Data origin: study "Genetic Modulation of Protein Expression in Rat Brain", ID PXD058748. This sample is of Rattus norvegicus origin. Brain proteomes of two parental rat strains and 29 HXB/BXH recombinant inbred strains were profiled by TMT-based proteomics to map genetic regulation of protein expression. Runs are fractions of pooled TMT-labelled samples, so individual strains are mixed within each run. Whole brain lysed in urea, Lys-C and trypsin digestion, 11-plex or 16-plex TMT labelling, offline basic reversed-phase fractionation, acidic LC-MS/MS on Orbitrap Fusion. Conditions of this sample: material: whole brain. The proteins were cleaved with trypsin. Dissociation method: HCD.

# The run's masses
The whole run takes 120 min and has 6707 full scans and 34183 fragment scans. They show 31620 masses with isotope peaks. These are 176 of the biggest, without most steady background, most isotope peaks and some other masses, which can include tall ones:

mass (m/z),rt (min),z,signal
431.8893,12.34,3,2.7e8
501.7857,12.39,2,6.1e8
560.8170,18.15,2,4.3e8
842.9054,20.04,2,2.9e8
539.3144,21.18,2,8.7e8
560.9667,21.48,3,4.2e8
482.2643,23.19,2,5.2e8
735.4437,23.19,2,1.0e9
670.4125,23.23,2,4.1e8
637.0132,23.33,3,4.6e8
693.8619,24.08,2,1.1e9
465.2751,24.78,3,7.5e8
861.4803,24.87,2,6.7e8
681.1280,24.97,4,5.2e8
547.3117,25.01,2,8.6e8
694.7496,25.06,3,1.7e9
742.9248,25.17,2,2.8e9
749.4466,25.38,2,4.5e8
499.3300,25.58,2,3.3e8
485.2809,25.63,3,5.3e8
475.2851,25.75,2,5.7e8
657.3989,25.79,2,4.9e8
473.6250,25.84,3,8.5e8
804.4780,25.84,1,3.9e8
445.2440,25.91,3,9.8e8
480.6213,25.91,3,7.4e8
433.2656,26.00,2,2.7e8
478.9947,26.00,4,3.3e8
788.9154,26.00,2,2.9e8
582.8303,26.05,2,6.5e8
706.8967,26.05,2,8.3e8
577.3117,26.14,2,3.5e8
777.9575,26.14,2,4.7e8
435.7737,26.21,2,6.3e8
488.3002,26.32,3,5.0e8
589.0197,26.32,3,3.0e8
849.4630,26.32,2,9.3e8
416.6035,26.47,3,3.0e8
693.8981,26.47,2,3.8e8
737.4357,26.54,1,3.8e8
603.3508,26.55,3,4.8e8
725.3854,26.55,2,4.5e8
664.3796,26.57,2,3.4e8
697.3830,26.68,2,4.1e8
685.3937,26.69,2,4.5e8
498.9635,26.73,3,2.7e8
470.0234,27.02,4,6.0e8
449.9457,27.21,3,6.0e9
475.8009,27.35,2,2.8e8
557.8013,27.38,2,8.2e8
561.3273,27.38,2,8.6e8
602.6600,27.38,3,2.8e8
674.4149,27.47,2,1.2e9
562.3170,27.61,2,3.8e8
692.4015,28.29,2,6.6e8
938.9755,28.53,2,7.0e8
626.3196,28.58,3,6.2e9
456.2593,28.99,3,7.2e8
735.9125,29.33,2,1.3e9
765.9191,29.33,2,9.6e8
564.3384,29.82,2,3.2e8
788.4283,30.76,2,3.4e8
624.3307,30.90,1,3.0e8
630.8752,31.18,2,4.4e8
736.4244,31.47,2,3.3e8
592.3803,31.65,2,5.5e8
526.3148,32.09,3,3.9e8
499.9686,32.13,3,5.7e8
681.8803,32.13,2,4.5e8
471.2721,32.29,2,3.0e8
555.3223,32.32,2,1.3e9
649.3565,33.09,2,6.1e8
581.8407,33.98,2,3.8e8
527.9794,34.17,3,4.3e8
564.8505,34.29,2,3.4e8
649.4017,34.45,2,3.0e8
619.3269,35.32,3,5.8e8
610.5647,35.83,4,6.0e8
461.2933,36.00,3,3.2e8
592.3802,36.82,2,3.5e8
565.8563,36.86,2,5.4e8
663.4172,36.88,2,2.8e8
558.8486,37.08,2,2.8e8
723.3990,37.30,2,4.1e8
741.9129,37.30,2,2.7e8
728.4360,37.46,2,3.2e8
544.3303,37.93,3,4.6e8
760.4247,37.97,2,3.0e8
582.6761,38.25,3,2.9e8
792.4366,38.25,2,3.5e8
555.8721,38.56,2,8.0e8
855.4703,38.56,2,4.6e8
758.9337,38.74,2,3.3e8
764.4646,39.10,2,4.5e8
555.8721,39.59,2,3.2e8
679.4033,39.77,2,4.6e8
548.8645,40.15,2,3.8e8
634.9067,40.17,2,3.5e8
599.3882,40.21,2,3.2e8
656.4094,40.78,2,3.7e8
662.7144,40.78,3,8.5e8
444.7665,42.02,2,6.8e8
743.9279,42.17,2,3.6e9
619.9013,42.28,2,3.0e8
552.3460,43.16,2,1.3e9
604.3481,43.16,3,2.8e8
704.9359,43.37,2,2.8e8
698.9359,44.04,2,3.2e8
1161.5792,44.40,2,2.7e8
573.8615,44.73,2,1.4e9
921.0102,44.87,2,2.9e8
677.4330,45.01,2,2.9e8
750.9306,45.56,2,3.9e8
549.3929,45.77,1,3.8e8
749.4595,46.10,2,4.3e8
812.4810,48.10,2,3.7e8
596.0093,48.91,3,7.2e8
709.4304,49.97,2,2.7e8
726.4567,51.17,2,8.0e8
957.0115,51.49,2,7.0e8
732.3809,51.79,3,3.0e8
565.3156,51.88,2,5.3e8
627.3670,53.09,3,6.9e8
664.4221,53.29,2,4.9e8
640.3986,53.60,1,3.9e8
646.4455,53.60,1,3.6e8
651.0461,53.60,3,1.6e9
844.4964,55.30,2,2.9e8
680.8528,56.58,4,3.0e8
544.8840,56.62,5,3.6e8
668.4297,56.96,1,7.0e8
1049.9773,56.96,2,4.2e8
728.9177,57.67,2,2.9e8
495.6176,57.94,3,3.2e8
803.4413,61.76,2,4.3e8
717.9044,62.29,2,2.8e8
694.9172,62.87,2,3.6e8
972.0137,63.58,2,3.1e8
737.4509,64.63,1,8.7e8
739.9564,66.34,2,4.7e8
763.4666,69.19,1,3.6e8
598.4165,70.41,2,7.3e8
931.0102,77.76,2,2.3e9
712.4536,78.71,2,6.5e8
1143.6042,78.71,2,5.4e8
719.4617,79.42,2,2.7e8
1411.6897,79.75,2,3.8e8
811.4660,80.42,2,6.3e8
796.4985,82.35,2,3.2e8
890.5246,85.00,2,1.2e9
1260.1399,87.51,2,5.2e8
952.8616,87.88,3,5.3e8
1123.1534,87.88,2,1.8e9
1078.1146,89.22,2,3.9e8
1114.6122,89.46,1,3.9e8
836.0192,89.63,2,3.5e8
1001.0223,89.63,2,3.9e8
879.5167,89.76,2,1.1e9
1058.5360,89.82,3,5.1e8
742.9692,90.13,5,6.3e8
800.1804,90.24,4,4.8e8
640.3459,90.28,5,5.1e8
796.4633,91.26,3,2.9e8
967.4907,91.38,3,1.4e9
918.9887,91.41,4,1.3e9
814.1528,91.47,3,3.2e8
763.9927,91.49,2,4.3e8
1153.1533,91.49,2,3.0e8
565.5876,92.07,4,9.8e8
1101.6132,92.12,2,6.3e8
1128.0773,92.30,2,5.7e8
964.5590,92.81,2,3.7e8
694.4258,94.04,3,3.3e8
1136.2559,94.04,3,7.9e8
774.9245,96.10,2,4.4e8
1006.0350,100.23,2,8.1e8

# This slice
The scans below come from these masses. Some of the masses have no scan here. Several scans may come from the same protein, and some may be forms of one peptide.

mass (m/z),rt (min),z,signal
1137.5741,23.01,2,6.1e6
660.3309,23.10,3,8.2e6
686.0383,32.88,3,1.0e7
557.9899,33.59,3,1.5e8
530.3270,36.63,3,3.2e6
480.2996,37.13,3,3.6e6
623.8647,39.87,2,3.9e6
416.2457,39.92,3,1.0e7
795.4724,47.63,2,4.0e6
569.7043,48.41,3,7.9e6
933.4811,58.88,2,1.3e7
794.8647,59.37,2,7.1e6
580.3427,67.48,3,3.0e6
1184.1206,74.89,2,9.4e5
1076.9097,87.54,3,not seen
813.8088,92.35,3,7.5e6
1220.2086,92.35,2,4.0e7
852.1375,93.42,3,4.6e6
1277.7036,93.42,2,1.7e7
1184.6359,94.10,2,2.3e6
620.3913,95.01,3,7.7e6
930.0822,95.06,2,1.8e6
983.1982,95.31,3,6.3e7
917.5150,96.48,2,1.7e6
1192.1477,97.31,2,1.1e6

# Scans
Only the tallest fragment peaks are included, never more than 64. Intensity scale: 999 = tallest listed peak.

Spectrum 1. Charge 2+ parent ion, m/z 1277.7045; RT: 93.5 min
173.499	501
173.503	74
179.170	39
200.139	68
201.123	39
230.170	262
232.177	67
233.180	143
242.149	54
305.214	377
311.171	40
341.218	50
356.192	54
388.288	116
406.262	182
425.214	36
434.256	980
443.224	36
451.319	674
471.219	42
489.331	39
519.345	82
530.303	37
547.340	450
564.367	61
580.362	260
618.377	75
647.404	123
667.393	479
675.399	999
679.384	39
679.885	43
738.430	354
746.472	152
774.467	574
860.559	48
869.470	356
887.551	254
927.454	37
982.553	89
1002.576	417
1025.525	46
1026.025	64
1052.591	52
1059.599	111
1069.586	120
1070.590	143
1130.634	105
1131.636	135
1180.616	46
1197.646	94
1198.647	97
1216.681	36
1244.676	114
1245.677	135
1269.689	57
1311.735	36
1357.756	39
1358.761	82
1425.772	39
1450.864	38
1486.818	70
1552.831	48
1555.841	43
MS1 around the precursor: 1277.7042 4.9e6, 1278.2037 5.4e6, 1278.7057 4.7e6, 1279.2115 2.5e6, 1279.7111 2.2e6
First choice: [TMTpro]-ELQVLDGANIQSIMASEK[TMTpro] (confidence 99%)
Source protein: Exocyst complex component 1 (Exoc1, A0A8I5ZLJ5)
Peak identities: 451.32: y1 +K[TMTpro], 580.36: y2 +E, 667.39: y3 +S, 738.43: y4 +A, 869.47: y5 +M, 982.55: y6 +I, 1069.59: y7 +S, 1197.65: y8 +Q, 1552.83: y12, 434.26: b1 +[TMTpro]-E, 547.34: b2 +L, 675.40: b3 +Q, 774.47: b4 +V, 887.55: b5 +L, 1002.58: b6 +D, 1059.60: b7 +G, 1130.63: b8 +A, 1244.68: b9 +N, 1357.76: b10 +I, 1180.62: y8-NH3, 406.26: a1, 519.35: a2, 647.40: a3, 746.47: a4, 1216.68: a9, 201.12: int(SI), 242.15: int(LQ), 341.22: int(LQV), 356.19: int(NIQ), 443.22: int(NIQS), 305.21: intact tag, 1070.59: y7 M+1, 1131.64: b8 M+1, 1198.65: y8 M+1, 1245.68: b9 M+1

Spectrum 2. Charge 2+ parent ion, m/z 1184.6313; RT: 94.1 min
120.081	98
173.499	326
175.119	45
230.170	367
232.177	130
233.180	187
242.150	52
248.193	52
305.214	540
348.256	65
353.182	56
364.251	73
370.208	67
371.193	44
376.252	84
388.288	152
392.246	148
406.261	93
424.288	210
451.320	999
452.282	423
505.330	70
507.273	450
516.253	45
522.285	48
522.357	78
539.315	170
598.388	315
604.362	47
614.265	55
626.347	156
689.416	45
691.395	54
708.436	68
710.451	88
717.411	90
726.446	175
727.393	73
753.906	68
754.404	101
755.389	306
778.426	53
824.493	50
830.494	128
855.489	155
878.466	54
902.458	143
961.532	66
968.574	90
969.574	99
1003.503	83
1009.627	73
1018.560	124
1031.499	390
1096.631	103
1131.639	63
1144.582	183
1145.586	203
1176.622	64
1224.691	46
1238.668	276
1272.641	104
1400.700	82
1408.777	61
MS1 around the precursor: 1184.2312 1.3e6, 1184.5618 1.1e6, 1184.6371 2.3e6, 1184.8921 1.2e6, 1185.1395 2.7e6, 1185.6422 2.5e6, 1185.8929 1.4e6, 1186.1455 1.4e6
First choice: [TMTpro]-FSSEFELQQLEQFK[TMTpro] (confidence 99%)
Source protein: Aminopeptidase N (Anpep, P15684)
Peak identities: 451.32: y1 +K[TMTpro], 598.39: y2 +F, 726.45: y3 +Q, 855.49: y4 +E, 968.57: y5 +L, 1096.63: y6 +Q, 1224.69: y7 +Q, 452.28: b1 +[TMTpro]-F, 539.32: b2 +S, 626.35: b3 +S, 755.39: b4 +E, 902.46: b5 +F, 1031.50: b6 +E, 1144.58: b7 +L, 1272.64: b8 +Q, 1400.70: b9 +Q, 708.44: y3-H2O, 424.29: a1, 727.39: a4, 1003.50: a6, 242.15: int(LQ), 353.18: int(ELQ-H2O), 370.21: int(LQQ), 371.19: int(ELQ), 120.08: F immonium, 305.21: intact tag, 969.57: y5 M+1, 1145.59: b7 M+1

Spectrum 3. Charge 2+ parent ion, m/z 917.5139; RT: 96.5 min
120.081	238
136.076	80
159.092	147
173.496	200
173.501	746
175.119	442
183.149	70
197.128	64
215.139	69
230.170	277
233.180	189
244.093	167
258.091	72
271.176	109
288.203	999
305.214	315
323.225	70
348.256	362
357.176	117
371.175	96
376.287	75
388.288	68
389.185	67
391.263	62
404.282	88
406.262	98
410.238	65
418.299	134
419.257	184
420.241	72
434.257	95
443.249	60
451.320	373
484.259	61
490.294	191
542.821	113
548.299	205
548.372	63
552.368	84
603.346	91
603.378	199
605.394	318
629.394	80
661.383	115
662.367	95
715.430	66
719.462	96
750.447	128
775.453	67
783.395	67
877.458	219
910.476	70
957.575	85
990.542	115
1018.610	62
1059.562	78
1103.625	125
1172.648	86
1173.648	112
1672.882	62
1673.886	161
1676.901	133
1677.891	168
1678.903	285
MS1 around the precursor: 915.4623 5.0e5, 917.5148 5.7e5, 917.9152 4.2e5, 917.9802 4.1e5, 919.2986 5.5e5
First choice: [TMTpro]-NELSELLQLSDIR (confidence 99%)
Source protein: T-cell activation inhibitor, mitochondrial (Tcaim, P0DKR2)
Peak identities: 175.12: y1 +R, 288.20: y2 +I, 603.35: y5 +LSD, 957.58: y8 +LLQ, 1173.65: y10 +SE, 419.26: b1 +[TMTpro]-N, 548.30: b2 +E, 661.38: b3 +L, 877.46: b5 +SE, 990.54: b6 +L, 1103.63: b7 +L, 271.18: y2-NH3, 391.26: a1, 443.25: int(LSEL), 305.21: intact tag

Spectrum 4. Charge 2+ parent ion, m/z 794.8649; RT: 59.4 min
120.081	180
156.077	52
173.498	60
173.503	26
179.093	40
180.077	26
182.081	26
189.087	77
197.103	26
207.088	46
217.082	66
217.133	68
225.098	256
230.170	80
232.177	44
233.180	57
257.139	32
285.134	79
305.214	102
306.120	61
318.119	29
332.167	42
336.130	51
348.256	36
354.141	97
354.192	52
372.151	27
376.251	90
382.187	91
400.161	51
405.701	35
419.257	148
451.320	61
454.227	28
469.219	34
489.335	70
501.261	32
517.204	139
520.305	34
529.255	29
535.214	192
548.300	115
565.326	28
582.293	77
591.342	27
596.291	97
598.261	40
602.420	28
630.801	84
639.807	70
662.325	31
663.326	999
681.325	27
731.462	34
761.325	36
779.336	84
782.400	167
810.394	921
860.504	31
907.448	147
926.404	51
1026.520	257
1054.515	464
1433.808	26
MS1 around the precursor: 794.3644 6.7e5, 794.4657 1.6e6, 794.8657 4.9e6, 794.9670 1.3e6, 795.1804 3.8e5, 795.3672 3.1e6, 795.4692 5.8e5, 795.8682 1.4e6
First choice: [TMTpro]-NEDFPFHSEY (confidence 99%)
Source protein: aldose reductase (rCG_27939, A6IEL9)
Peak identities: 182.08: y1 +Y, 535.21: y4 +HSE, 779.34: y6 +PF, 926.40: y7 +F, 419.26: b1 +[TMTpro]-N, 548.30: b2 +E, 663.33: b3 +D, 810.39: b4 +F, 907.45: b5 +P, 1054.52: b6 +F, 596.29: b7++ +H, 639.81: b8++ +S, 517.20: y4-H2O, 761.33: y6-H2O, 630.80: b8-H2O++, 520.31: a2, 782.40: a4, 1026.52: a6, 189.09: int(SE-CO), 197.10: int(HS-CO), 207.09: int(HS-H2O), 217.08: int(SE), 225.10: int(HS), 257.14: int(FH-CO), 285.13: int(FH), 336.13: int(HSE-H2O), 354.14: int(HSE), 382.19: int(PFH), 469.22: int(PFHS), 529.26: int(FPFH), 598.26: int(PFHSE), 120.08: F immonium, 305.21: intact tag

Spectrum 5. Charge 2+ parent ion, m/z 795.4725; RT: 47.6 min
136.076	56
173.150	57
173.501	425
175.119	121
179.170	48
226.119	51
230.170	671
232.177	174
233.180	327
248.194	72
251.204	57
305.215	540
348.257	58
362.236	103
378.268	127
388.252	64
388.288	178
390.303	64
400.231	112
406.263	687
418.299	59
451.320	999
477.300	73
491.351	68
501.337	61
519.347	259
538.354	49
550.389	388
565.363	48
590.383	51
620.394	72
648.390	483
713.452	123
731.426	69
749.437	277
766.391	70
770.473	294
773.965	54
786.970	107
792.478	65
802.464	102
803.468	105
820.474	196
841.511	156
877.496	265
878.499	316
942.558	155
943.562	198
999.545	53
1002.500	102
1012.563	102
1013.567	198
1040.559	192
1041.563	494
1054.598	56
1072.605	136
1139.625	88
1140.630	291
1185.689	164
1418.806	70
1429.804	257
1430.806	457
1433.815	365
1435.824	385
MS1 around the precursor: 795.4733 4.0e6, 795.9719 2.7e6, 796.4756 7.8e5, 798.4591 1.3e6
First choice: [TMTpro]-TLETAGYVK[TMTpro] (confidence 99%)
Source protein: Janus kinase and microtubule interacting protein 3 (Jakmip3, D3ZXX4)
Peak identities: 451.32: y1 +K[TMTpro], 550.39: y2 +V, 713.45: y3 +Y, 770.47: y4 +G, 841.51: y5 +A, 942.56: y6 +T, 406.26: b1 +[TMTpro]-T, 519.35: b2 +L, 648.39: b3 +E, 749.44: b4 +T, 820.47: b5 +A, 877.50: b6 +G, 1040.56: b7 +Y, 1139.63: b8 +V, 501.34: b2-H2O, 731.43: b4-H2O, 802.46: b5-H2O, 378.27: a1, 491.35: a2, 620.39: a3, 792.48: a5, 1012.56: a7, 136.08: Y immonium, 305.22: intact tag, 803.47: b5-H2O M+1

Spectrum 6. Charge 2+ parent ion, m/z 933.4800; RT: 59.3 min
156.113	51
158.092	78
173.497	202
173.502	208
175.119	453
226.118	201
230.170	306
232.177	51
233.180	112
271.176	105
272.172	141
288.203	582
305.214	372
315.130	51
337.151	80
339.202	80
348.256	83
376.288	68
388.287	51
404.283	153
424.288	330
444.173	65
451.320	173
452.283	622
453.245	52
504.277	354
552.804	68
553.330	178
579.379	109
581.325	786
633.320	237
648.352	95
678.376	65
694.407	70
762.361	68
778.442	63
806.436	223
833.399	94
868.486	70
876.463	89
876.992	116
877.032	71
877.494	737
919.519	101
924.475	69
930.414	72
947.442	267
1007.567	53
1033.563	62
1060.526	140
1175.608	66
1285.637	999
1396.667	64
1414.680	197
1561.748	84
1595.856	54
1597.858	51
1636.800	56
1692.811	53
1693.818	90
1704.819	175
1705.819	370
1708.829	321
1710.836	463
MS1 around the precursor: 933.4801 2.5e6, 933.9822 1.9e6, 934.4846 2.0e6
First choice: [TMTpro]-FEPQINAEESEIR (confidence 99%)
Source protein: Glycerol kinase (Gk, Q63060)
Peak identities: 175.12: y1 +R, 288.20: y2 +I, 504.28: y4 +SE, 633.32: y5 +E, 762.36: y6 +E, 833.40: y7 +A, 947.44: y8 +N, 1060.53: y9 +I, 1285.64: y11 +PQ, 1414.68: y12 +E, 452.28: b1 +[TMTpro]-F, 581.33: b2 +E, 678.38: b3 +P, 806.44: b4 +Q, 919.52: b5 +I, 1033.56: b6 +N, 158.09: y1-NH3, 271.18: y2-NH3, 930.41: y8-NH3, 1396.67: y12-H2O, 424.29: a1, 553.33: a2, 778.44: a4, 924.48: p-H2O++, 226.12: int(PQ), 315.13: int(NAE), 339.20: int(PQI), 444.17: int(NAEE), 453.25: int(PQIN), 305.21: intact tag

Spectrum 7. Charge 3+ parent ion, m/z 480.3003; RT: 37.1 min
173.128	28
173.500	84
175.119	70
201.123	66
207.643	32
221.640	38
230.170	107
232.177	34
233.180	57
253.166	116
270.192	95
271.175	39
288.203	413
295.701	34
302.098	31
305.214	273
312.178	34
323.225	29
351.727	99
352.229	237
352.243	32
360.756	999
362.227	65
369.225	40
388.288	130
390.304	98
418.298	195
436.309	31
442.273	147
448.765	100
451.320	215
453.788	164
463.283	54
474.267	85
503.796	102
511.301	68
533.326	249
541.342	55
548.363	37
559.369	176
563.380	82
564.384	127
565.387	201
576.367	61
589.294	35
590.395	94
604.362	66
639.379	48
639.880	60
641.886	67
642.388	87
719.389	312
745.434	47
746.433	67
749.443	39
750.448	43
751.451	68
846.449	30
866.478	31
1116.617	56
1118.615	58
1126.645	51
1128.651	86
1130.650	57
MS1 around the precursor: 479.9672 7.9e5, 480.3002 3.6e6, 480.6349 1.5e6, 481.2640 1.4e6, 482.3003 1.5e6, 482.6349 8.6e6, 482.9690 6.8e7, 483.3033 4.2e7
First choice: [TMTpro]-LDEGLRK[TMTpro] (confidence 30%)
Source protein: E3 ubiquitin-protein ligase HUWE1 (Huwe1, P51593), if the peptide is right
Peak identities: 451.32: y1 +K[TMTpro], 360.76: y3++ +LR, 453.79: y5++ +EG, 511.30: y6++ +D, 418.30: b1 +[TMTpro]-L, 533.33: b2 +D, 719.39: b4 +EG, 590.40: y2-NH3, 295.70: y2-NH3++, 352.24: y3-NH3++, 390.30: a1, 302.10: int(DEG), 305.21: intact tag

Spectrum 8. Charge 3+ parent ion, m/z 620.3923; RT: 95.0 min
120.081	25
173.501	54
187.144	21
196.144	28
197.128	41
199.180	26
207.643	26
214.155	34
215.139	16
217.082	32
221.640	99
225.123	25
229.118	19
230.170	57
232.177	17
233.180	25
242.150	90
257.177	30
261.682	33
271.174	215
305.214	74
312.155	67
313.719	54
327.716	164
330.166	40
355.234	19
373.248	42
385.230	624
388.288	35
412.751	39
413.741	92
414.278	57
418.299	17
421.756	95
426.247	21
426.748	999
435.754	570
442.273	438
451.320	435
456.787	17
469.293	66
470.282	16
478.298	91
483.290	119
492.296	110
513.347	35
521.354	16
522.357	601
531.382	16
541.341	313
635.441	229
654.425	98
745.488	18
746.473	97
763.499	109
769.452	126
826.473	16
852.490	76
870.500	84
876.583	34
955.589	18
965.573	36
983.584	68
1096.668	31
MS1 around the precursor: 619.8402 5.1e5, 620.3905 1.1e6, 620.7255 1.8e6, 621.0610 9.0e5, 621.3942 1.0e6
First choice: [TMTpro]-HVLDTLIQLAK[TMTpro] (confidence 99%)
Source protein: E3 ubiquitin-protein ligase HUWE1 (Huwe1, P51593)
Peak identities: 451.32: y1 +K[TMTpro], 522.36: y2 +A, 261.68: y2++, 635.44: y3 +L, 763.50: y4 +Q, 876.58: y5 +I, 442.27: b1 +[TMTpro]-H, 221.64: b1++, 541.34: b2 +V, 271.17: b2++, 654.43: b3 +L, 327.72: b3++, 769.45: b4 +D, 385.23: b4++, 870.50: b5 +T, 435.75: b5++, 983.58: b6 +L, 492.30: b6++, 1096.67: b7 +I, 745.49: y4-H2O, 746.47: y4-NH3, 852.49: b5-H2O, 426.75: b5-H2O++, 965.57: b6-H2O, 483.29: b6-H2O++, 414.28: a1, 513.35: a2, 955.59: a6, 187.14: int(TL-CO), 197.13: int(TL-H2O), 214.16: int(IQ-CO), 215.14: int(TL), 217.08: int(DT), 229.12: int(LD), 242.15: int(IQ), 312.16: int(LDT-H2O), 330.17: int(LDT), 355.23: int(LIQ), 305.21: intact tag

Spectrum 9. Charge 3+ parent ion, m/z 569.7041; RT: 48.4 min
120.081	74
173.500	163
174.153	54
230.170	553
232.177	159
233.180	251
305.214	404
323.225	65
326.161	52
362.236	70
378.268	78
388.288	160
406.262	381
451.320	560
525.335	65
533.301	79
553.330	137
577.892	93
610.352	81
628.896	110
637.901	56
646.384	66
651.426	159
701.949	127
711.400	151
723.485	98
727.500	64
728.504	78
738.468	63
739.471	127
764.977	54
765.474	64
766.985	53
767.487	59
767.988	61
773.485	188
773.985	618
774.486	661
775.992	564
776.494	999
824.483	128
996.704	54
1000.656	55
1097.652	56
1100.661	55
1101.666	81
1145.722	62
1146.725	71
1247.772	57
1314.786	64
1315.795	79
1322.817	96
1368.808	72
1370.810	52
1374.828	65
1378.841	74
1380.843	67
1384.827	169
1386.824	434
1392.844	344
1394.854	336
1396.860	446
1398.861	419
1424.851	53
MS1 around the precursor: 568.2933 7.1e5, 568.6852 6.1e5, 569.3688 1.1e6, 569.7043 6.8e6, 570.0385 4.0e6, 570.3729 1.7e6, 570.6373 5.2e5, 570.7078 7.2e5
First choice: [TMTpro]-TFGTLK[TMTpro]K[TMTpro] (confidence 99%)
Source protein: Glutamate carboxypeptidase 2 (Folh1, P70627)
Peak identities: 451.32: y1 +K[TMTpro], 996.70: y3 +LK[TMTpro], 577.89: y5++ +GT, 651.43: y6++ +F, 406.26: b1 +[TMTpro]-T, 553.33: b2 +F, 610.35: b3 +G, 711.40: b4 +T, 824.48: b5 +L, 628.90: b6++ +K[TMTpro], 378.27: a1, 525.34: a2, 120.08: F immonium, 305.21: intact tag

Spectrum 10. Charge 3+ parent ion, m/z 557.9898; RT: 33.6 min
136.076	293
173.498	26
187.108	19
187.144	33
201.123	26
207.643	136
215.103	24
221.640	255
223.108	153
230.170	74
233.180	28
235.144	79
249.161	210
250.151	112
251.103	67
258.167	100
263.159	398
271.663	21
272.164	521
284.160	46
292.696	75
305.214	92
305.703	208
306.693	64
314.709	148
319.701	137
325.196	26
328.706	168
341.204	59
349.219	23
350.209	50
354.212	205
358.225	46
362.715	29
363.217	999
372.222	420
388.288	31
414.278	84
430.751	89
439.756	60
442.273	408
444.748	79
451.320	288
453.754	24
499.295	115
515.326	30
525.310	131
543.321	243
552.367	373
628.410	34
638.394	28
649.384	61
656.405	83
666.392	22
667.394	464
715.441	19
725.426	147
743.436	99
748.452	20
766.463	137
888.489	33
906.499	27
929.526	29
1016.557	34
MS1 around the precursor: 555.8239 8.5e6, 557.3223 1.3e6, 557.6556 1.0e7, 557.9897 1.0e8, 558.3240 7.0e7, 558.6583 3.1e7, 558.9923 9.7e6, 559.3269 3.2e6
First choice: [TMTpro]-HTLSYVDTK[TMTpro] (confidence 99%)
Source protein: Succinate dehydrogenase [ubiquinone] flavoprotein subunit, mitochondrial (Sdha, Q920L2)
Peak identities: 451.32: y1 +K[TMTpro], 552.37: y2 +T, 667.39: y3 +D, 766.46: y4 +V, 929.53: y5 +Y, 1016.56: y6 +S, 442.27: b1 +[TMTpro]-H, 221.64: b1++, 543.32: b2 +T, 272.16: b2++, 656.41: b3 +L, 328.71: b3++, 743.44: b4 +S, 372.22: b4++, 906.50: b5 +Y, 453.75: b5++, 649.38: y3-H2O, 325.20: y3-H2O++, 748.45: y4-H2O, 525.31: b2-H2O, 263.16: b2-H2O++, 638.39: b3-H2O, 319.70: b3-H2O++, 725.43: b4-H2O, 363.22: b4-H2O++, 888.49: b5-H2O, 444.75: b5-H2O++, 414.28: a1, 515.33: a2, 628.41: a3, 715.44: a4, 187.11: int(VD-CO), 201.12: int(LS), 215.10: int(VD), 223.11: int(SY-CO), 251.10: int(SY), 136.08: Y immonium, 305.21: intact tag

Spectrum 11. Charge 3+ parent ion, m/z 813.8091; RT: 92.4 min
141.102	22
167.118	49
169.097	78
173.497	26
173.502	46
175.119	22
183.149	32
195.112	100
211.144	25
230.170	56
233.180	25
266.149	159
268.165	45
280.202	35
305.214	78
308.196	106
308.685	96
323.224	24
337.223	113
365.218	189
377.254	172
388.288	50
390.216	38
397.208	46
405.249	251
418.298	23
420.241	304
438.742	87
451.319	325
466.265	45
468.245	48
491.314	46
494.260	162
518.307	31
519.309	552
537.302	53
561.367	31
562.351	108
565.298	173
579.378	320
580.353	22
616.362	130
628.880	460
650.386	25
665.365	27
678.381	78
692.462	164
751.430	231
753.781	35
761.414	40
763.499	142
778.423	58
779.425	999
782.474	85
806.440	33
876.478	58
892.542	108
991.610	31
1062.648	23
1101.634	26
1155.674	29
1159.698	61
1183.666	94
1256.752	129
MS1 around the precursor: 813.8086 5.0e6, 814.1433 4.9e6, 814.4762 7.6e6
First choice: [TMTpro]-DVPYPPPLPPAVEAIQK[TMTpro] (confidence 99%)
Source protein: Prostaglandin reductase 2 (Ptgr2, Q5BK81)
Peak identities: 451.32: y1 +K[TMTpro], 579.38: y2 +Q, 692.46: y3 +I, 763.50: y4 +A, 892.54: y5 +E, 991.61: y6 +V, 1062.65: y7 +A, 1159.70: y8 +P, 580.35: y8++, 1256.75: y9 +P, 628.88: y9++, 782.47: y12++ +PPL, 420.24: b1 +[TMTpro]-D, 519.31: b2 +V, 616.36: b3 +P, 779.43: b4 +Y, 876.48: b5 +P, 1183.67: b8 +PPL, 561.37: y2-H2O, 562.35: y2-NH3, 761.41: b4-H2O, 491.31: a2, 751.43: a4, 1155.67: a8, 141.10: int(PA-CO), 167.12: int(PP-CO), 169.10: int(PA), 183.15: int(PL-CO), 195.11: int(PP), 211.14: int(PL), 266.15: int(PPA), 268.17: int(PAV), 308.20: int(PPL), 365.22: int(PPAV), 397.21: int(PAVE), 405.25: int(PPPL), 468.25: int(PAVEA), 494.26: int(PPAVE), 565.30: int(PPAVEA), 665.37: int(PYPPPL), 305.21: intact tag

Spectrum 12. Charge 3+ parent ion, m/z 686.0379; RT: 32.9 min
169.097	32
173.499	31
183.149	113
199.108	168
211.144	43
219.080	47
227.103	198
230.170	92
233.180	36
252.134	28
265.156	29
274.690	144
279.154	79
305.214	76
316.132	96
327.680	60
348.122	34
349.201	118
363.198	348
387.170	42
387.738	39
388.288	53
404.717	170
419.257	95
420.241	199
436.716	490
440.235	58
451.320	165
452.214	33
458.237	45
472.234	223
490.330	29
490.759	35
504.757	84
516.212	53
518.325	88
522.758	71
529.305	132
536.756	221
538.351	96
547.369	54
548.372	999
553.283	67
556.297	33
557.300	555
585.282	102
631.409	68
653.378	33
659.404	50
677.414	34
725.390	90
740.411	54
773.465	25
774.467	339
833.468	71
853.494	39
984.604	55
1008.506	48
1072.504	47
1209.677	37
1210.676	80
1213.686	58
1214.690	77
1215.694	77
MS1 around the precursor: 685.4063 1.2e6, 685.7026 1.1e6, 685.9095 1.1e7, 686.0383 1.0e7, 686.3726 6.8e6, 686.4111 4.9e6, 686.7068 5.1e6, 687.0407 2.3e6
First choice: [TMTpro]-DHPAM[Oxidation]AEPLPEPK[TMTpro] (confidence 99%)
Source protein: Ras/Rap GTPase-activating protein SynGAP (Syngap1, Q9QUH6)
Peak identities: 451.32: y1 +K[TMTpro], 548.37: y2 +P, 274.69: y2++, 677.41: y3 +E, 774.47: y4 +P, 387.74: y4++, 984.60: y6 +PL, 420.24: b1 +[TMTpro]-D, 557.30: b2 +H, 279.15: b2++, 327.68: b3++ +P, 725.39: b4 +A, 363.20: b4++, 436.72: b5++ +M[Oxidation], 472.23: b6++ +A, 1072.50: b7 +E, 536.76: b7++, 585.28: b8++ +P, 659.40: y3-H2O, 1008.51: b7-CH4SO, 529.31: a2, 169.10: int(PA), 183.15: int(PL-CO), 199.11: int(EP-CO), 211.14: int(PL), 219.08: int(AM[Oxidation]), 227.10: int(EP), 316.13: int(PAM[Oxidation]), 348.12: int(M[Oxidation]AE), 387.17: int(PAM[Oxidation]A), 516.21: int(PAM[Oxidation]AE), 305.21: intact tag

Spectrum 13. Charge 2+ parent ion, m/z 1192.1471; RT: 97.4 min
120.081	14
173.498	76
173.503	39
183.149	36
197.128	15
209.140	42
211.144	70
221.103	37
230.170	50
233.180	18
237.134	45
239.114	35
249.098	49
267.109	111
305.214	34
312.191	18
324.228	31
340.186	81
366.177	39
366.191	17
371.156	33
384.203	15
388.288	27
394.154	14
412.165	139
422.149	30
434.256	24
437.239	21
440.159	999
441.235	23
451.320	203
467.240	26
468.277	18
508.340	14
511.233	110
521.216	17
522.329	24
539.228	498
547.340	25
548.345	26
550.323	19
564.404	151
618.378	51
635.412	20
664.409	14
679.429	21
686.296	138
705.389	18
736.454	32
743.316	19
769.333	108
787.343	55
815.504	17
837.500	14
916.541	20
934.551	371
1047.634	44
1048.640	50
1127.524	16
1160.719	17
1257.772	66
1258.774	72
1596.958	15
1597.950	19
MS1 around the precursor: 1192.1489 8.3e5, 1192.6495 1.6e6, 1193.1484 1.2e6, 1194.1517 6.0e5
First choice: [Acetyl]-MEHVFTPLEPLLPTGDLK[TMTpro] (confidence 99%)
Source protein: Thiamine pyrophosphokinase (Tpk1, A0A9K3Y7A3)
Peak identities: 451.32: y1 +K[TMTpro], 564.40: y2 +L, 679.43: y3 +D, 736.45: y4 +G, 837.50: y5 +T, 934.55: y6 +P, 1047.63: y7 +L, 1160.72: y8 +L, 1257.77: y9 +P, 1596.96: y12 +PLE, 440.16: b3 +[Acetyl]-MEH, 539.23: b4 +V, 686.30: b5 +F, 787.34: b6 +T, 916.54: y6-H2O, 422.15: b3-H2O, 521.22: b4-H2O, 769.33: b6-H2O, 412.17: a3, 511.23: a4, 183.15: int(PL-CO), 209.14: int(HV-CO), 211.14: int(PL), 237.13: int(HV), 239.11: int(EH-CO), 249.10: int(EH-H2O), 267.11: int(EH), 312.19: int(TPL), 324.23: int(PLL), 340.19: int(PLE), 366.18: int(EHV), 371.16: int(PTGD), 384.20: int(HVF), 437.24: int(PLEP), 441.24: int(TPLE), 522.33: int(PLLPT), 550.32: int(PLEPL), 120.08: F immonium, 305.21: intact tag, 1048.64: y7 M+1, 1258.77: y9 M+1, 1597.95: y12 M+1

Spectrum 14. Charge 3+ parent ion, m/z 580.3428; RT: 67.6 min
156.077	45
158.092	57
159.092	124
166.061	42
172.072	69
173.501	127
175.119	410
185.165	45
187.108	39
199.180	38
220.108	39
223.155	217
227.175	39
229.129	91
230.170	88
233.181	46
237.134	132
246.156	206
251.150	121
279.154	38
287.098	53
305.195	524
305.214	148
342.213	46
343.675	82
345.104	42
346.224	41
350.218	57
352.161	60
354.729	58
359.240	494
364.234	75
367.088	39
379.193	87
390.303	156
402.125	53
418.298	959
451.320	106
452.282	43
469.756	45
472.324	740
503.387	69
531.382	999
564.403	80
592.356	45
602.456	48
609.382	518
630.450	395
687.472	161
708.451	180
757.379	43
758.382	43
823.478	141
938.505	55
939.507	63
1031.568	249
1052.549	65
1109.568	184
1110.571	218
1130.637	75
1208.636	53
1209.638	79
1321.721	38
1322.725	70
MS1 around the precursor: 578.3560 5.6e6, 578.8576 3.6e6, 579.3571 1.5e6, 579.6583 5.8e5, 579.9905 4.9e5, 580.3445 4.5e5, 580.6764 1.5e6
First choice: [TMTpro]-LLVGNDDVHIIAR (confidence 99%)
Source protein: E3 ubiquitin-protein ligase HUWE1 (Huwe1, P51593)
Peak identities: 175.12: y1 +R, 246.16: y2 +A, 359.24: y3 +I, 472.32: y4 +I, 609.38: y5 +H, 305.20: y5++, 708.45: y6 +V, 354.73: y6++, 823.48: y7 +D, 938.51: y8 +D, 469.76: y8++, 1052.55: y9 +N, 1109.57: y10 +G, 1208.64: y11 +V, 1321.72: y12 +L, 418.30: b1 +[TMTpro]-L, 531.38: b2 +L, 630.45: b3 +V, 687.47: b4 +G, 1031.57: b7 +NDD, 1130.64: b8 +V, 158.09: y1-NH3, 229.13: y2-NH3, 342.21: y3-NH3, 592.36: y5-NH3, 390.30: a1, 503.39: a2, 602.46: a3, 172.07: int(GN), 199.18: int(II-CO), 223.16: int(HI-CO), 227.18: int(II), 237.13: int(VH), 251.15: int(HI), 287.10: int(GND), 345.10: int(NDD), 350.22: int(VHI), 352.16: int(DVH), 364.23: int(HII), 402.13: int(GNDD), 305.21: intact tag, 939.51: y8 M+1, 1110.57: y10 M+1, 1209.64: y11 M+1

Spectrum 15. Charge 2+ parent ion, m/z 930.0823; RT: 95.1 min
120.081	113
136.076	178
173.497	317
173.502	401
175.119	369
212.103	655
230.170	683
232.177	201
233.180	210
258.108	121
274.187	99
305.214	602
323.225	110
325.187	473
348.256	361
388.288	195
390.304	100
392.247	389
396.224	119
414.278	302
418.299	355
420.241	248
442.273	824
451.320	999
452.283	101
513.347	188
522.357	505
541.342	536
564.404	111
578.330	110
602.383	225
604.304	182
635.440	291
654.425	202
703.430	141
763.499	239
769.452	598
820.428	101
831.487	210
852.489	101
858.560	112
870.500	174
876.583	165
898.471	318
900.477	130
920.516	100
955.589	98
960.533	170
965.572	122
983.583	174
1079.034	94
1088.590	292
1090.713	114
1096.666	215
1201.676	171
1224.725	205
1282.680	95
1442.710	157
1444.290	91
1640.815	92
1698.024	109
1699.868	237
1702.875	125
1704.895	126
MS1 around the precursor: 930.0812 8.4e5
Same neutral mass as scan 8, in a different charge state and at about the same time. The peaks in common include scan 8's b5, b6, b7, y1, y2, y3, y4 and y5.
First choice: [TMTpro]-HVLDTLIQLAK[TMTpro] (confidence 99%)
Source protein: E3 ubiquitin-protein ligase HUWE1 (Huwe1, P51593)
Peak identities: 451.32: y1 +K[TMTpro], 522.36: y2 +A, 635.44: y3 +L, 763.50: y4 +Q, 876.58: y5 +I, 1090.71: y7 +TL, 442.27: b1 +[TMTpro]-H, 541.34: b2 +V, 654.43: b3 +L, 769.45: b4 +D, 870.50: b5 +T, 983.58: b6 +L, 1096.67: b7 +I, 1224.73: b8 +Q, 852.49: b5-H2O, 965.57: b6-H2O, 414.28: a1, 513.35: a2, 955.59: a6, 305.21: intact tag

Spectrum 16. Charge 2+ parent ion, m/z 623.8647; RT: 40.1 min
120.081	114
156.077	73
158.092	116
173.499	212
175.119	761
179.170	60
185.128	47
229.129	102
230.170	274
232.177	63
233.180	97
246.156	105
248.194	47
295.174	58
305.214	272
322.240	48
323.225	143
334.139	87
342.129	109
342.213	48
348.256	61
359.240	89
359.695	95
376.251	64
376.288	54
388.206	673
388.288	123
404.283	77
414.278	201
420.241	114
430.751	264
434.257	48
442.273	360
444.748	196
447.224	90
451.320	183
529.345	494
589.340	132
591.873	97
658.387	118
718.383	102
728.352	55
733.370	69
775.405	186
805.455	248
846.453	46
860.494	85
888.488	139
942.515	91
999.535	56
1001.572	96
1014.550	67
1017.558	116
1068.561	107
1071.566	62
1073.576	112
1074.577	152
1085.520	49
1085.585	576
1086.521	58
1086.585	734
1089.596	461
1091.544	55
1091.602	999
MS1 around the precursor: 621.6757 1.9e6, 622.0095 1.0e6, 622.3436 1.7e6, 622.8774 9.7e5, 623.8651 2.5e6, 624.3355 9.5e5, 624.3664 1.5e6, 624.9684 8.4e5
First choice: [TMTpro]-HFEGLIAR (confidence 99%)
Source protein: Exocyst complex component 1 (Exoc1, A0A8I5ZLJ5)
Peak identities: 175.12: y1 +R, 246.16: y2 +A, 359.24: y3 +I, 529.35: y5 +GL, 658.39: y6 +E, 805.46: y7 +F, 442.27: b1 +[TMTpro]-H, 589.34: b2 +F, 718.38: b3 +E, 775.41: b4 +G, 388.21: b4++, 888.49: b5 +L, 444.75: b5++, 1001.57: b6 +I, 158.09: y1-NH3, 229.13: y2-NH3, 342.21: y3-NH3, 414.28: a1, 860.49: a5, 334.14: int(FEG), 447.22: int(FEGL), 120.08: F immonium, 305.21: intact tag

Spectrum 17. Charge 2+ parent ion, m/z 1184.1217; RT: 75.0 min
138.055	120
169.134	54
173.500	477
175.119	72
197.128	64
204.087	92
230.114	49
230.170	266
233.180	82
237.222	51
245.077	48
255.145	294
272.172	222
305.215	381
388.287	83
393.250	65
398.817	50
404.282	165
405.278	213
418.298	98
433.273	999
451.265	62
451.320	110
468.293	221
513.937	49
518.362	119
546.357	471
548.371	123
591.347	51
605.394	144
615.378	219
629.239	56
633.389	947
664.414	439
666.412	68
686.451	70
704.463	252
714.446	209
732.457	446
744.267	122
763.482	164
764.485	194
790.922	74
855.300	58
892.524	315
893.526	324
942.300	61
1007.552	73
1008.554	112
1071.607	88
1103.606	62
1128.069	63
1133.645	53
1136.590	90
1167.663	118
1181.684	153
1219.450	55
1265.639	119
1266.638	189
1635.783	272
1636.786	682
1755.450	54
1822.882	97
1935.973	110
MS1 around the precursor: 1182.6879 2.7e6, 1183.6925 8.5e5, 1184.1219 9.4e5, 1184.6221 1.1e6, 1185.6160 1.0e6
First choice: [TMTpro]-QLSVPASDEEDEVPVPVPR (confidence 99%)
Source protein: ATP-binding cassette sub-family F member 1 (Abcf1, Q6MG08)
Peak identities: 175.12: y1 +R, 272.17: y2 +P, 468.29: y4 +PV, 664.41: y6 +PV, 763.48: y7 +V, 892.52: y8 +E, 1007.55: y9 +D, 1136.59: y10 +E, 1265.64: y11 +E, 1635.78: y15, 433.27: b1 +[TMTpro]-Q, 546.36: b2 +L, 633.39: b3 +S, 732.46: b4 +V, 255.15: y2-NH3, 451.27: y4-NH3, 615.38: b3-H2O, 714.45: b4-H2O, 405.28: a1, 518.36: a2, 605.39: a3, 704.46: a4, 169.13: int(VP-CO), 197.13: int(VP), 245.08: int(DE), 393.25: int(VPVP), 629.24: int(PASDEE), 305.22: intact tag, 893.53: y8 M+1

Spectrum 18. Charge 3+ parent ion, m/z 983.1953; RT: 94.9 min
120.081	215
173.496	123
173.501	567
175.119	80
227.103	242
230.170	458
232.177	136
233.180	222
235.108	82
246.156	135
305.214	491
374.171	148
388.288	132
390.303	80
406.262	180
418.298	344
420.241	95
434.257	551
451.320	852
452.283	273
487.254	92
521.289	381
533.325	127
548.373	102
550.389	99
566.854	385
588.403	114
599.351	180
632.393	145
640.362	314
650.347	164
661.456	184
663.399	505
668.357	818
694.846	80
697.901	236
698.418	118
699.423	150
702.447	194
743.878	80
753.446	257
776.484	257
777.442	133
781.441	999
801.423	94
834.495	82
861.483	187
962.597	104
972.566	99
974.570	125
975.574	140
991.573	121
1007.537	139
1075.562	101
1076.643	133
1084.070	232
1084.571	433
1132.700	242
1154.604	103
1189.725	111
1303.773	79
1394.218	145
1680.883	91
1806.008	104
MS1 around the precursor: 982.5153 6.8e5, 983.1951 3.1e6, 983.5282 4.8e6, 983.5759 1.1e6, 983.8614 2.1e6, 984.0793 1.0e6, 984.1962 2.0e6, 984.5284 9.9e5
First choice: [TMTpro]-ESFLPEFINGDFDSIRPEVK[TMTpro] (confidence 99%)
Source protein: Thiamine pyrophosphokinase (Tpk1, A0A9K3Y7A3)
Peak identities: 451.32: y1 +K[TMTpro], 550.39: y2 +V, 776.48: y4 +PE, 1132.70: y7 +SIR, 566.85: y7++, 697.90: y9++ +FD, 1680.88: y12 +NGD, 1084.07: y16++, 434.26: b1 +[TMTpro]-E, 521.29: b2 +S, 668.36: b3 +F, 781.44: b4 +L, 1007.54: b6 +PE, 1154.60: b7 +F, 1075.56: y16-NH3++, 650.35: b3-H2O, 406.26: a1, 640.36: a3, 753.45: a4, 227.10: int(PE), 235.11: int(SF), 374.17: int(PEF), 487.25: int(FLPE), 120.08: F immonium, 305.21: intact tag, 1084.57: y16++ M+1

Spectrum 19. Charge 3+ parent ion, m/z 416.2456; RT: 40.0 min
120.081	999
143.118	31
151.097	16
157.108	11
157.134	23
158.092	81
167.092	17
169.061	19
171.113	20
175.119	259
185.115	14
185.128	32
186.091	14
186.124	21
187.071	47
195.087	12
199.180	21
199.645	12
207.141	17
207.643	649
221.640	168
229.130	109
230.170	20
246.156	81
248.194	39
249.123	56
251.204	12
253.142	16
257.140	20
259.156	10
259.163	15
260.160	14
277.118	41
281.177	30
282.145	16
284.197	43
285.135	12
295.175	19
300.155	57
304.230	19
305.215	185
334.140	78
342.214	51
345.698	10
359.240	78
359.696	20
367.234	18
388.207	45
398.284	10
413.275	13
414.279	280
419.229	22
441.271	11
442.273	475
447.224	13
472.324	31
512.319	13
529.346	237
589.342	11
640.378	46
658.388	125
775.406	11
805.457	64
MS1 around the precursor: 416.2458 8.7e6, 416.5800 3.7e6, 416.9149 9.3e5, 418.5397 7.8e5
The same neutral mass as scan 16, at another charge and at about the same time. The peaks in common include that scan's b4, b4++, y1, y2, y3, y5, y6 and y7.
First choice: [TMTpro]-HFEGLIAR (confidence 99%)
Source protein: Exocyst complex component 1 (Exoc1, A0A8I5ZLJ5)
Peak identities: 175.12: y1 +R, 246.16: y2 +A, 359.24: y3 +I, 472.32: y4 +L, 529.35: y5 +G, 658.39: y6 +E, 805.46: y7 +F, 442.27: b1 +[TMTpro]-H, 221.64: b1++, 589.34: b2 +F, 295.18: b2++, 359.70: b3++ +E, 775.41: b4 +G, 388.21: b4++, 157.11: y1-H2O, 158.09: y1-NH3, 229.13: y2-NH3, 342.21: y3-NH3, 512.32: y5-NH3, 640.38: y6-H2O, 414.28: a1, 143.12: int(GL-CO), 157.13: int(IA-CO), 169.06: int(EG-H2O), 171.11: int(GL), 185.13: int(IA), 187.07: int(EG), 249.12: int(FE-CO), 277.12: int(FE), 282.15: int(EGL-H2O), 284.20: int(GLI), 300.16: int(EGL), 334.14: int(FEG), 447.22: int(FEGL), 120.08: F immonium, 305.22: intact tag

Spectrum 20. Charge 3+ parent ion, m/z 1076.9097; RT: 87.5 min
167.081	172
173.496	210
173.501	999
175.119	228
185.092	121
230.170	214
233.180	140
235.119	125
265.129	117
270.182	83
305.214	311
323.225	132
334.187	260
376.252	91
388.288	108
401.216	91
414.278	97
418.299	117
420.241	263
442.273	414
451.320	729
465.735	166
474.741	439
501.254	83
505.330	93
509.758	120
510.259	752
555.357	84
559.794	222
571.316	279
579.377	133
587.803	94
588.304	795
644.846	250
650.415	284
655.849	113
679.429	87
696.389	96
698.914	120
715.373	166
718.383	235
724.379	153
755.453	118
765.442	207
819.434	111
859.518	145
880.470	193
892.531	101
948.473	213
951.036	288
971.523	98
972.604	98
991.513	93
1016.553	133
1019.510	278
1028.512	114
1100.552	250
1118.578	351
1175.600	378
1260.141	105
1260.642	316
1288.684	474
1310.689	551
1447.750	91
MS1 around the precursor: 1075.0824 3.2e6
First choice: [TMTpro]-HEFTEAVGLPSIPVHPIGYDDAQK[TMTpro] (confidence 99%)
Source protein: Glutamate carboxypeptidase 2 (Folh1, P70627)
Peak identities: 451.32: y1 +K[TMTpro], 579.38: y2 +Q, 650.42: y3 +A, 765.44: y4 +D, 880.47: y5 +D, 1100.55: y7 +GY, 1310.69: y9 +PI, 655.85: y9++, 1447.75: y10 +H, 724.38: y10++, 442.27: b1 +[TMTpro]-H, 571.32: b2 +E, 718.38: b3 +F, 819.43: b4 +T, 948.47: b5 +E, 474.74: b5++, 1019.51: b6 +A, 510.26: b6++, 1118.58: b7 +V, 559.79: b7++, 1175.60: b8 +G, 588.30: b8++, 1288.68: b9 +L, 644.85: b9++, 715.37: y10-H2O++, 401.22: b4-H2O++, 465.74: b5-H2O++, 501.25: b6-H2O++, 414.28: a1, 991.51: a6, 167.08: int(PS-H2O), 185.09: int(PS), 235.12: int(HP), 270.18: int(VGL), 334.19: int(PVH), 305.21: intact tag

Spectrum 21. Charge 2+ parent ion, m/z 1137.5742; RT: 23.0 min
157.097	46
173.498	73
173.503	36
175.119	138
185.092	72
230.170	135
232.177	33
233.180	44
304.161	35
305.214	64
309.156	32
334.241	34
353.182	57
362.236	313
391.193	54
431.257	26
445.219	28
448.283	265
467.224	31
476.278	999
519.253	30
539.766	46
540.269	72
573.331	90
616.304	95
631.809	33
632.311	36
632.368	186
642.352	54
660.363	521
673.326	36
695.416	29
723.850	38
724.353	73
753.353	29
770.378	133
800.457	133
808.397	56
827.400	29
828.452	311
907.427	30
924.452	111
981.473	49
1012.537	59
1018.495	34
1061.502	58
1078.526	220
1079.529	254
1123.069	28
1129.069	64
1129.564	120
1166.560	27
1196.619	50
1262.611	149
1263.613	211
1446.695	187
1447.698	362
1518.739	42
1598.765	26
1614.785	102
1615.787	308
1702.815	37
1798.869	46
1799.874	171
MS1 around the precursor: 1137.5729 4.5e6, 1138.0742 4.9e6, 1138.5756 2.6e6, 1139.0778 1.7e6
First choice: [TMTpro]-GNPSPAPSPSPGPGPGPGASER (confidence 99%)
Source protein: Solute carrier family 7 (Cationic amino acid transporter, y+ system), member 10, isoform CRA_a (Slc7a10, A6JAA4)
Peak identities: 175.12: y1 +R, 304.16: y2 +E, 391.19: y3 +S, 519.25: y5 +GA, 616.30: y6 +P, 673.33: y7 +G, 770.38: y8 +P, 827.40: y9 +G, 924.45: y10 +P, 981.47: y11 +G, 1078.53: y12 +P, 539.77: y12++, 1262.61: y14 +PS, 631.81: y14++, 1446.70: y16 +PS, 723.85: y16++, 1614.79: y18 +PA, 1798.87: y20 +PS, 362.24: b1 +[TMTpro]-G, 476.28: b2 +N, 573.33: b3 +P, 660.36: b4 +S, 828.45: b6 +PA, 1012.54: b8 +PS, 1196.62: b10 +PS, 753.35: y8-NH3, 907.43: y10-NH3, 1061.50: y12-NH3, 642.35: b4-H2O, 334.24: a1, 448.28: a2, 632.37: a4, 800.46: a6, 1129.07: p-NH3++, 157.10: int(PS-CO), 185.09: int(PS), 309.16: int(PGPG), 353.18: int(PSPA), 467.22: int(PGPGAS), 305.21: intact tag, 632.31: y14++ M+1, 1079.53: y12 M+1, 1129.56: p-NH3++ M+1, 1263.61: y14 M+1

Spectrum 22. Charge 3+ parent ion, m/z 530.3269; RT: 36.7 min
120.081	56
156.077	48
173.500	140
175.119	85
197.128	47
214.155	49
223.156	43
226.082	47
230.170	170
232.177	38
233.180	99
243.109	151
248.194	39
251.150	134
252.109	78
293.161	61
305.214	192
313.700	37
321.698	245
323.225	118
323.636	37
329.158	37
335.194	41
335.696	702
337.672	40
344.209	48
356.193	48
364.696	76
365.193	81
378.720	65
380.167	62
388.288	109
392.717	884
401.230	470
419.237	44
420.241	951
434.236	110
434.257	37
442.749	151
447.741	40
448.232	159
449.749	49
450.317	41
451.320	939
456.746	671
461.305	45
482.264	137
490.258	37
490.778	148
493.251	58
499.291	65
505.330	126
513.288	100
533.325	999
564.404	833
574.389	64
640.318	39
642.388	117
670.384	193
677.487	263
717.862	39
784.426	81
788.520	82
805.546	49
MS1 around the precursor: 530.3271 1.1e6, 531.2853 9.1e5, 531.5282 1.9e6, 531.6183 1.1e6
First choice: [TMTpro]-DLHNQIIK[TMTpro] (confidence 99%)
Source protein: Unconventional myosin-IXb (Myo9b, Q63358)
Peak identities: 451.32: y1 +K[TMTpro], 564.40: y2 +I, 677.49: y3 +I, 805.55: y4 +Q, 420.24: b1 +[TMTpro]-D, 533.33: b2 +L, 670.38: b3 +H, 335.70: b3++, 784.43: b4 +N, 392.72: b4++, 456.75: b5++ +Q, 513.29: b6++ +I, 788.52: y4-NH3, 447.74: b5-H2O++, 448.23: b5-NH3++, 505.33: a2, 642.39: a3, 223.16: int(LH-CO), 243.11: int(NQ), 251.15: int(LH), 252.11: int(HN), 356.19: int(NQI), 365.19: int(LHN), 380.17: int(HNQ), 493.25: int(LHNQ), 305.21: intact tag

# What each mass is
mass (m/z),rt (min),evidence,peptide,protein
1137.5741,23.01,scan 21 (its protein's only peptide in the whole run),[TMTpro]-GNPSPAPSPSPGPGPGPGASER,Slc7a10 (rests on one peptide)
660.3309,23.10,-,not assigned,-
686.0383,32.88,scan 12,[TMTpro]-DHPAM[Oxidation]AEPLPEPK[TMTpro],Syngap1
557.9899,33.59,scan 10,[TMTpro]-HTLSYVDTK[TMTpro],Sdha
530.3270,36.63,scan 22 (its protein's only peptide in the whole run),[TMTpro]-DLHNQIIK[TMTpro],Myo9b (rests on one peptide)
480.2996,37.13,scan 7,[TMTpro]-LDEGLRK[TMTpro] (only a guess),"Huwe1, if the peptide is right"
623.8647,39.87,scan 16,[TMTpro]-HFEGLIAR,Exoc1
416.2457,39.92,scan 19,[TMTpro]-HFEGLIAR,Exoc1
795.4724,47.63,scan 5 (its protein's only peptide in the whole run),[TMTpro]-TLETAGYVK[TMTpro],Jakmip3 (rests on one peptide)
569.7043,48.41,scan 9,[TMTpro]-TFGTLK[TMTpro]K[TMTpro],Folh1
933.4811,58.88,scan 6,[TMTpro]-FEPQINAEESEIR,Gk
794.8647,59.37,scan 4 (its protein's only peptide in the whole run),[TMTpro]-NEDFPFHSEY,aldose reductase (A6IEL9) (rests on one peptide)
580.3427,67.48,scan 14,[TMTpro]-LLVGNDDVHIIAR,Huwe1
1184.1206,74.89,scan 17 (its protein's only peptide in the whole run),[TMTpro]-QLSVPASDEEDEVPVPVPR,Abcf1 (rests on one peptide)
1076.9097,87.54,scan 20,[TMTpro]-HEFTEAVGLPSIPVHPIGYDDAQK[TMTpro],Folh1
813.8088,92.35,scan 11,[TMTpro]-DVPYPPPLPPAVEAIQK[TMTpro],Ptgr2
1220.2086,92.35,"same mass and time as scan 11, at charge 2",[TMTpro]-DVPYPPPLPPAVEAIQK[TMTpro],Ptgr2
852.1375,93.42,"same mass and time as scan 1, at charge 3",[TMTpro]-ELQVLDGANIQSIMASEK[TMTpro],Exoc1
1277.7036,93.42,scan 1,[TMTpro]-ELQVLDGANIQSIMASEK[TMTpro],Exoc1
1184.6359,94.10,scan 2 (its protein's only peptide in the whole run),[TMTpro]-FSSEFELQQLEQFK[TMTpro],Anpep (rests on one peptide)
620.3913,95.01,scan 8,[TMTpro]-HVLDTLIQLAK[TMTpro],Huwe1
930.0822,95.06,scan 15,[TMTpro]-HVLDTLIQLAK[TMTpro],Huwe1
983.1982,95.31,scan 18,[TMTpro]-ESFLPEFINGDFDSIRPEVK[TMTpro],Tpk1
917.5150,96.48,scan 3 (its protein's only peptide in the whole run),[TMTpro]-NELSELLQLSDIR,Tcaim (rests on one peptide)
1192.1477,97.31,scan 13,[Acetyl]-MEHVFTPLEPLLPTGDLK[TMTpro],Tpk1

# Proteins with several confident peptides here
- Scans 1, 16 and 19: 2 peptides of Exocyst complex component 1 (Exoc1, A0A8I5ZLJ5). These scans cover residues 202-219 and 885-892 of its 919 residues.
- Scans 8, 14 and 15: 2 peptides of E3 ubiquitin-protein ligase HUWE1 (Huwe1, P51593). These scans cover residues 2683-2695 and 3412-3422 of its 4454 residues. Scan 7 may belong here too.
- Scans 9 and 20: 2 peptides of Glutamate carboxypeptidase 2 (Folh1, P70627). These scans cover residues 283-306 and 403-409 of its 752 residues.
- Scans 13 and 18: 2 peptides of Thiamine pyrophosphokinase (Tpk1, A0A9K3Y7A3). These scans cover residues 1-18 and 61-80 of its 243 residues.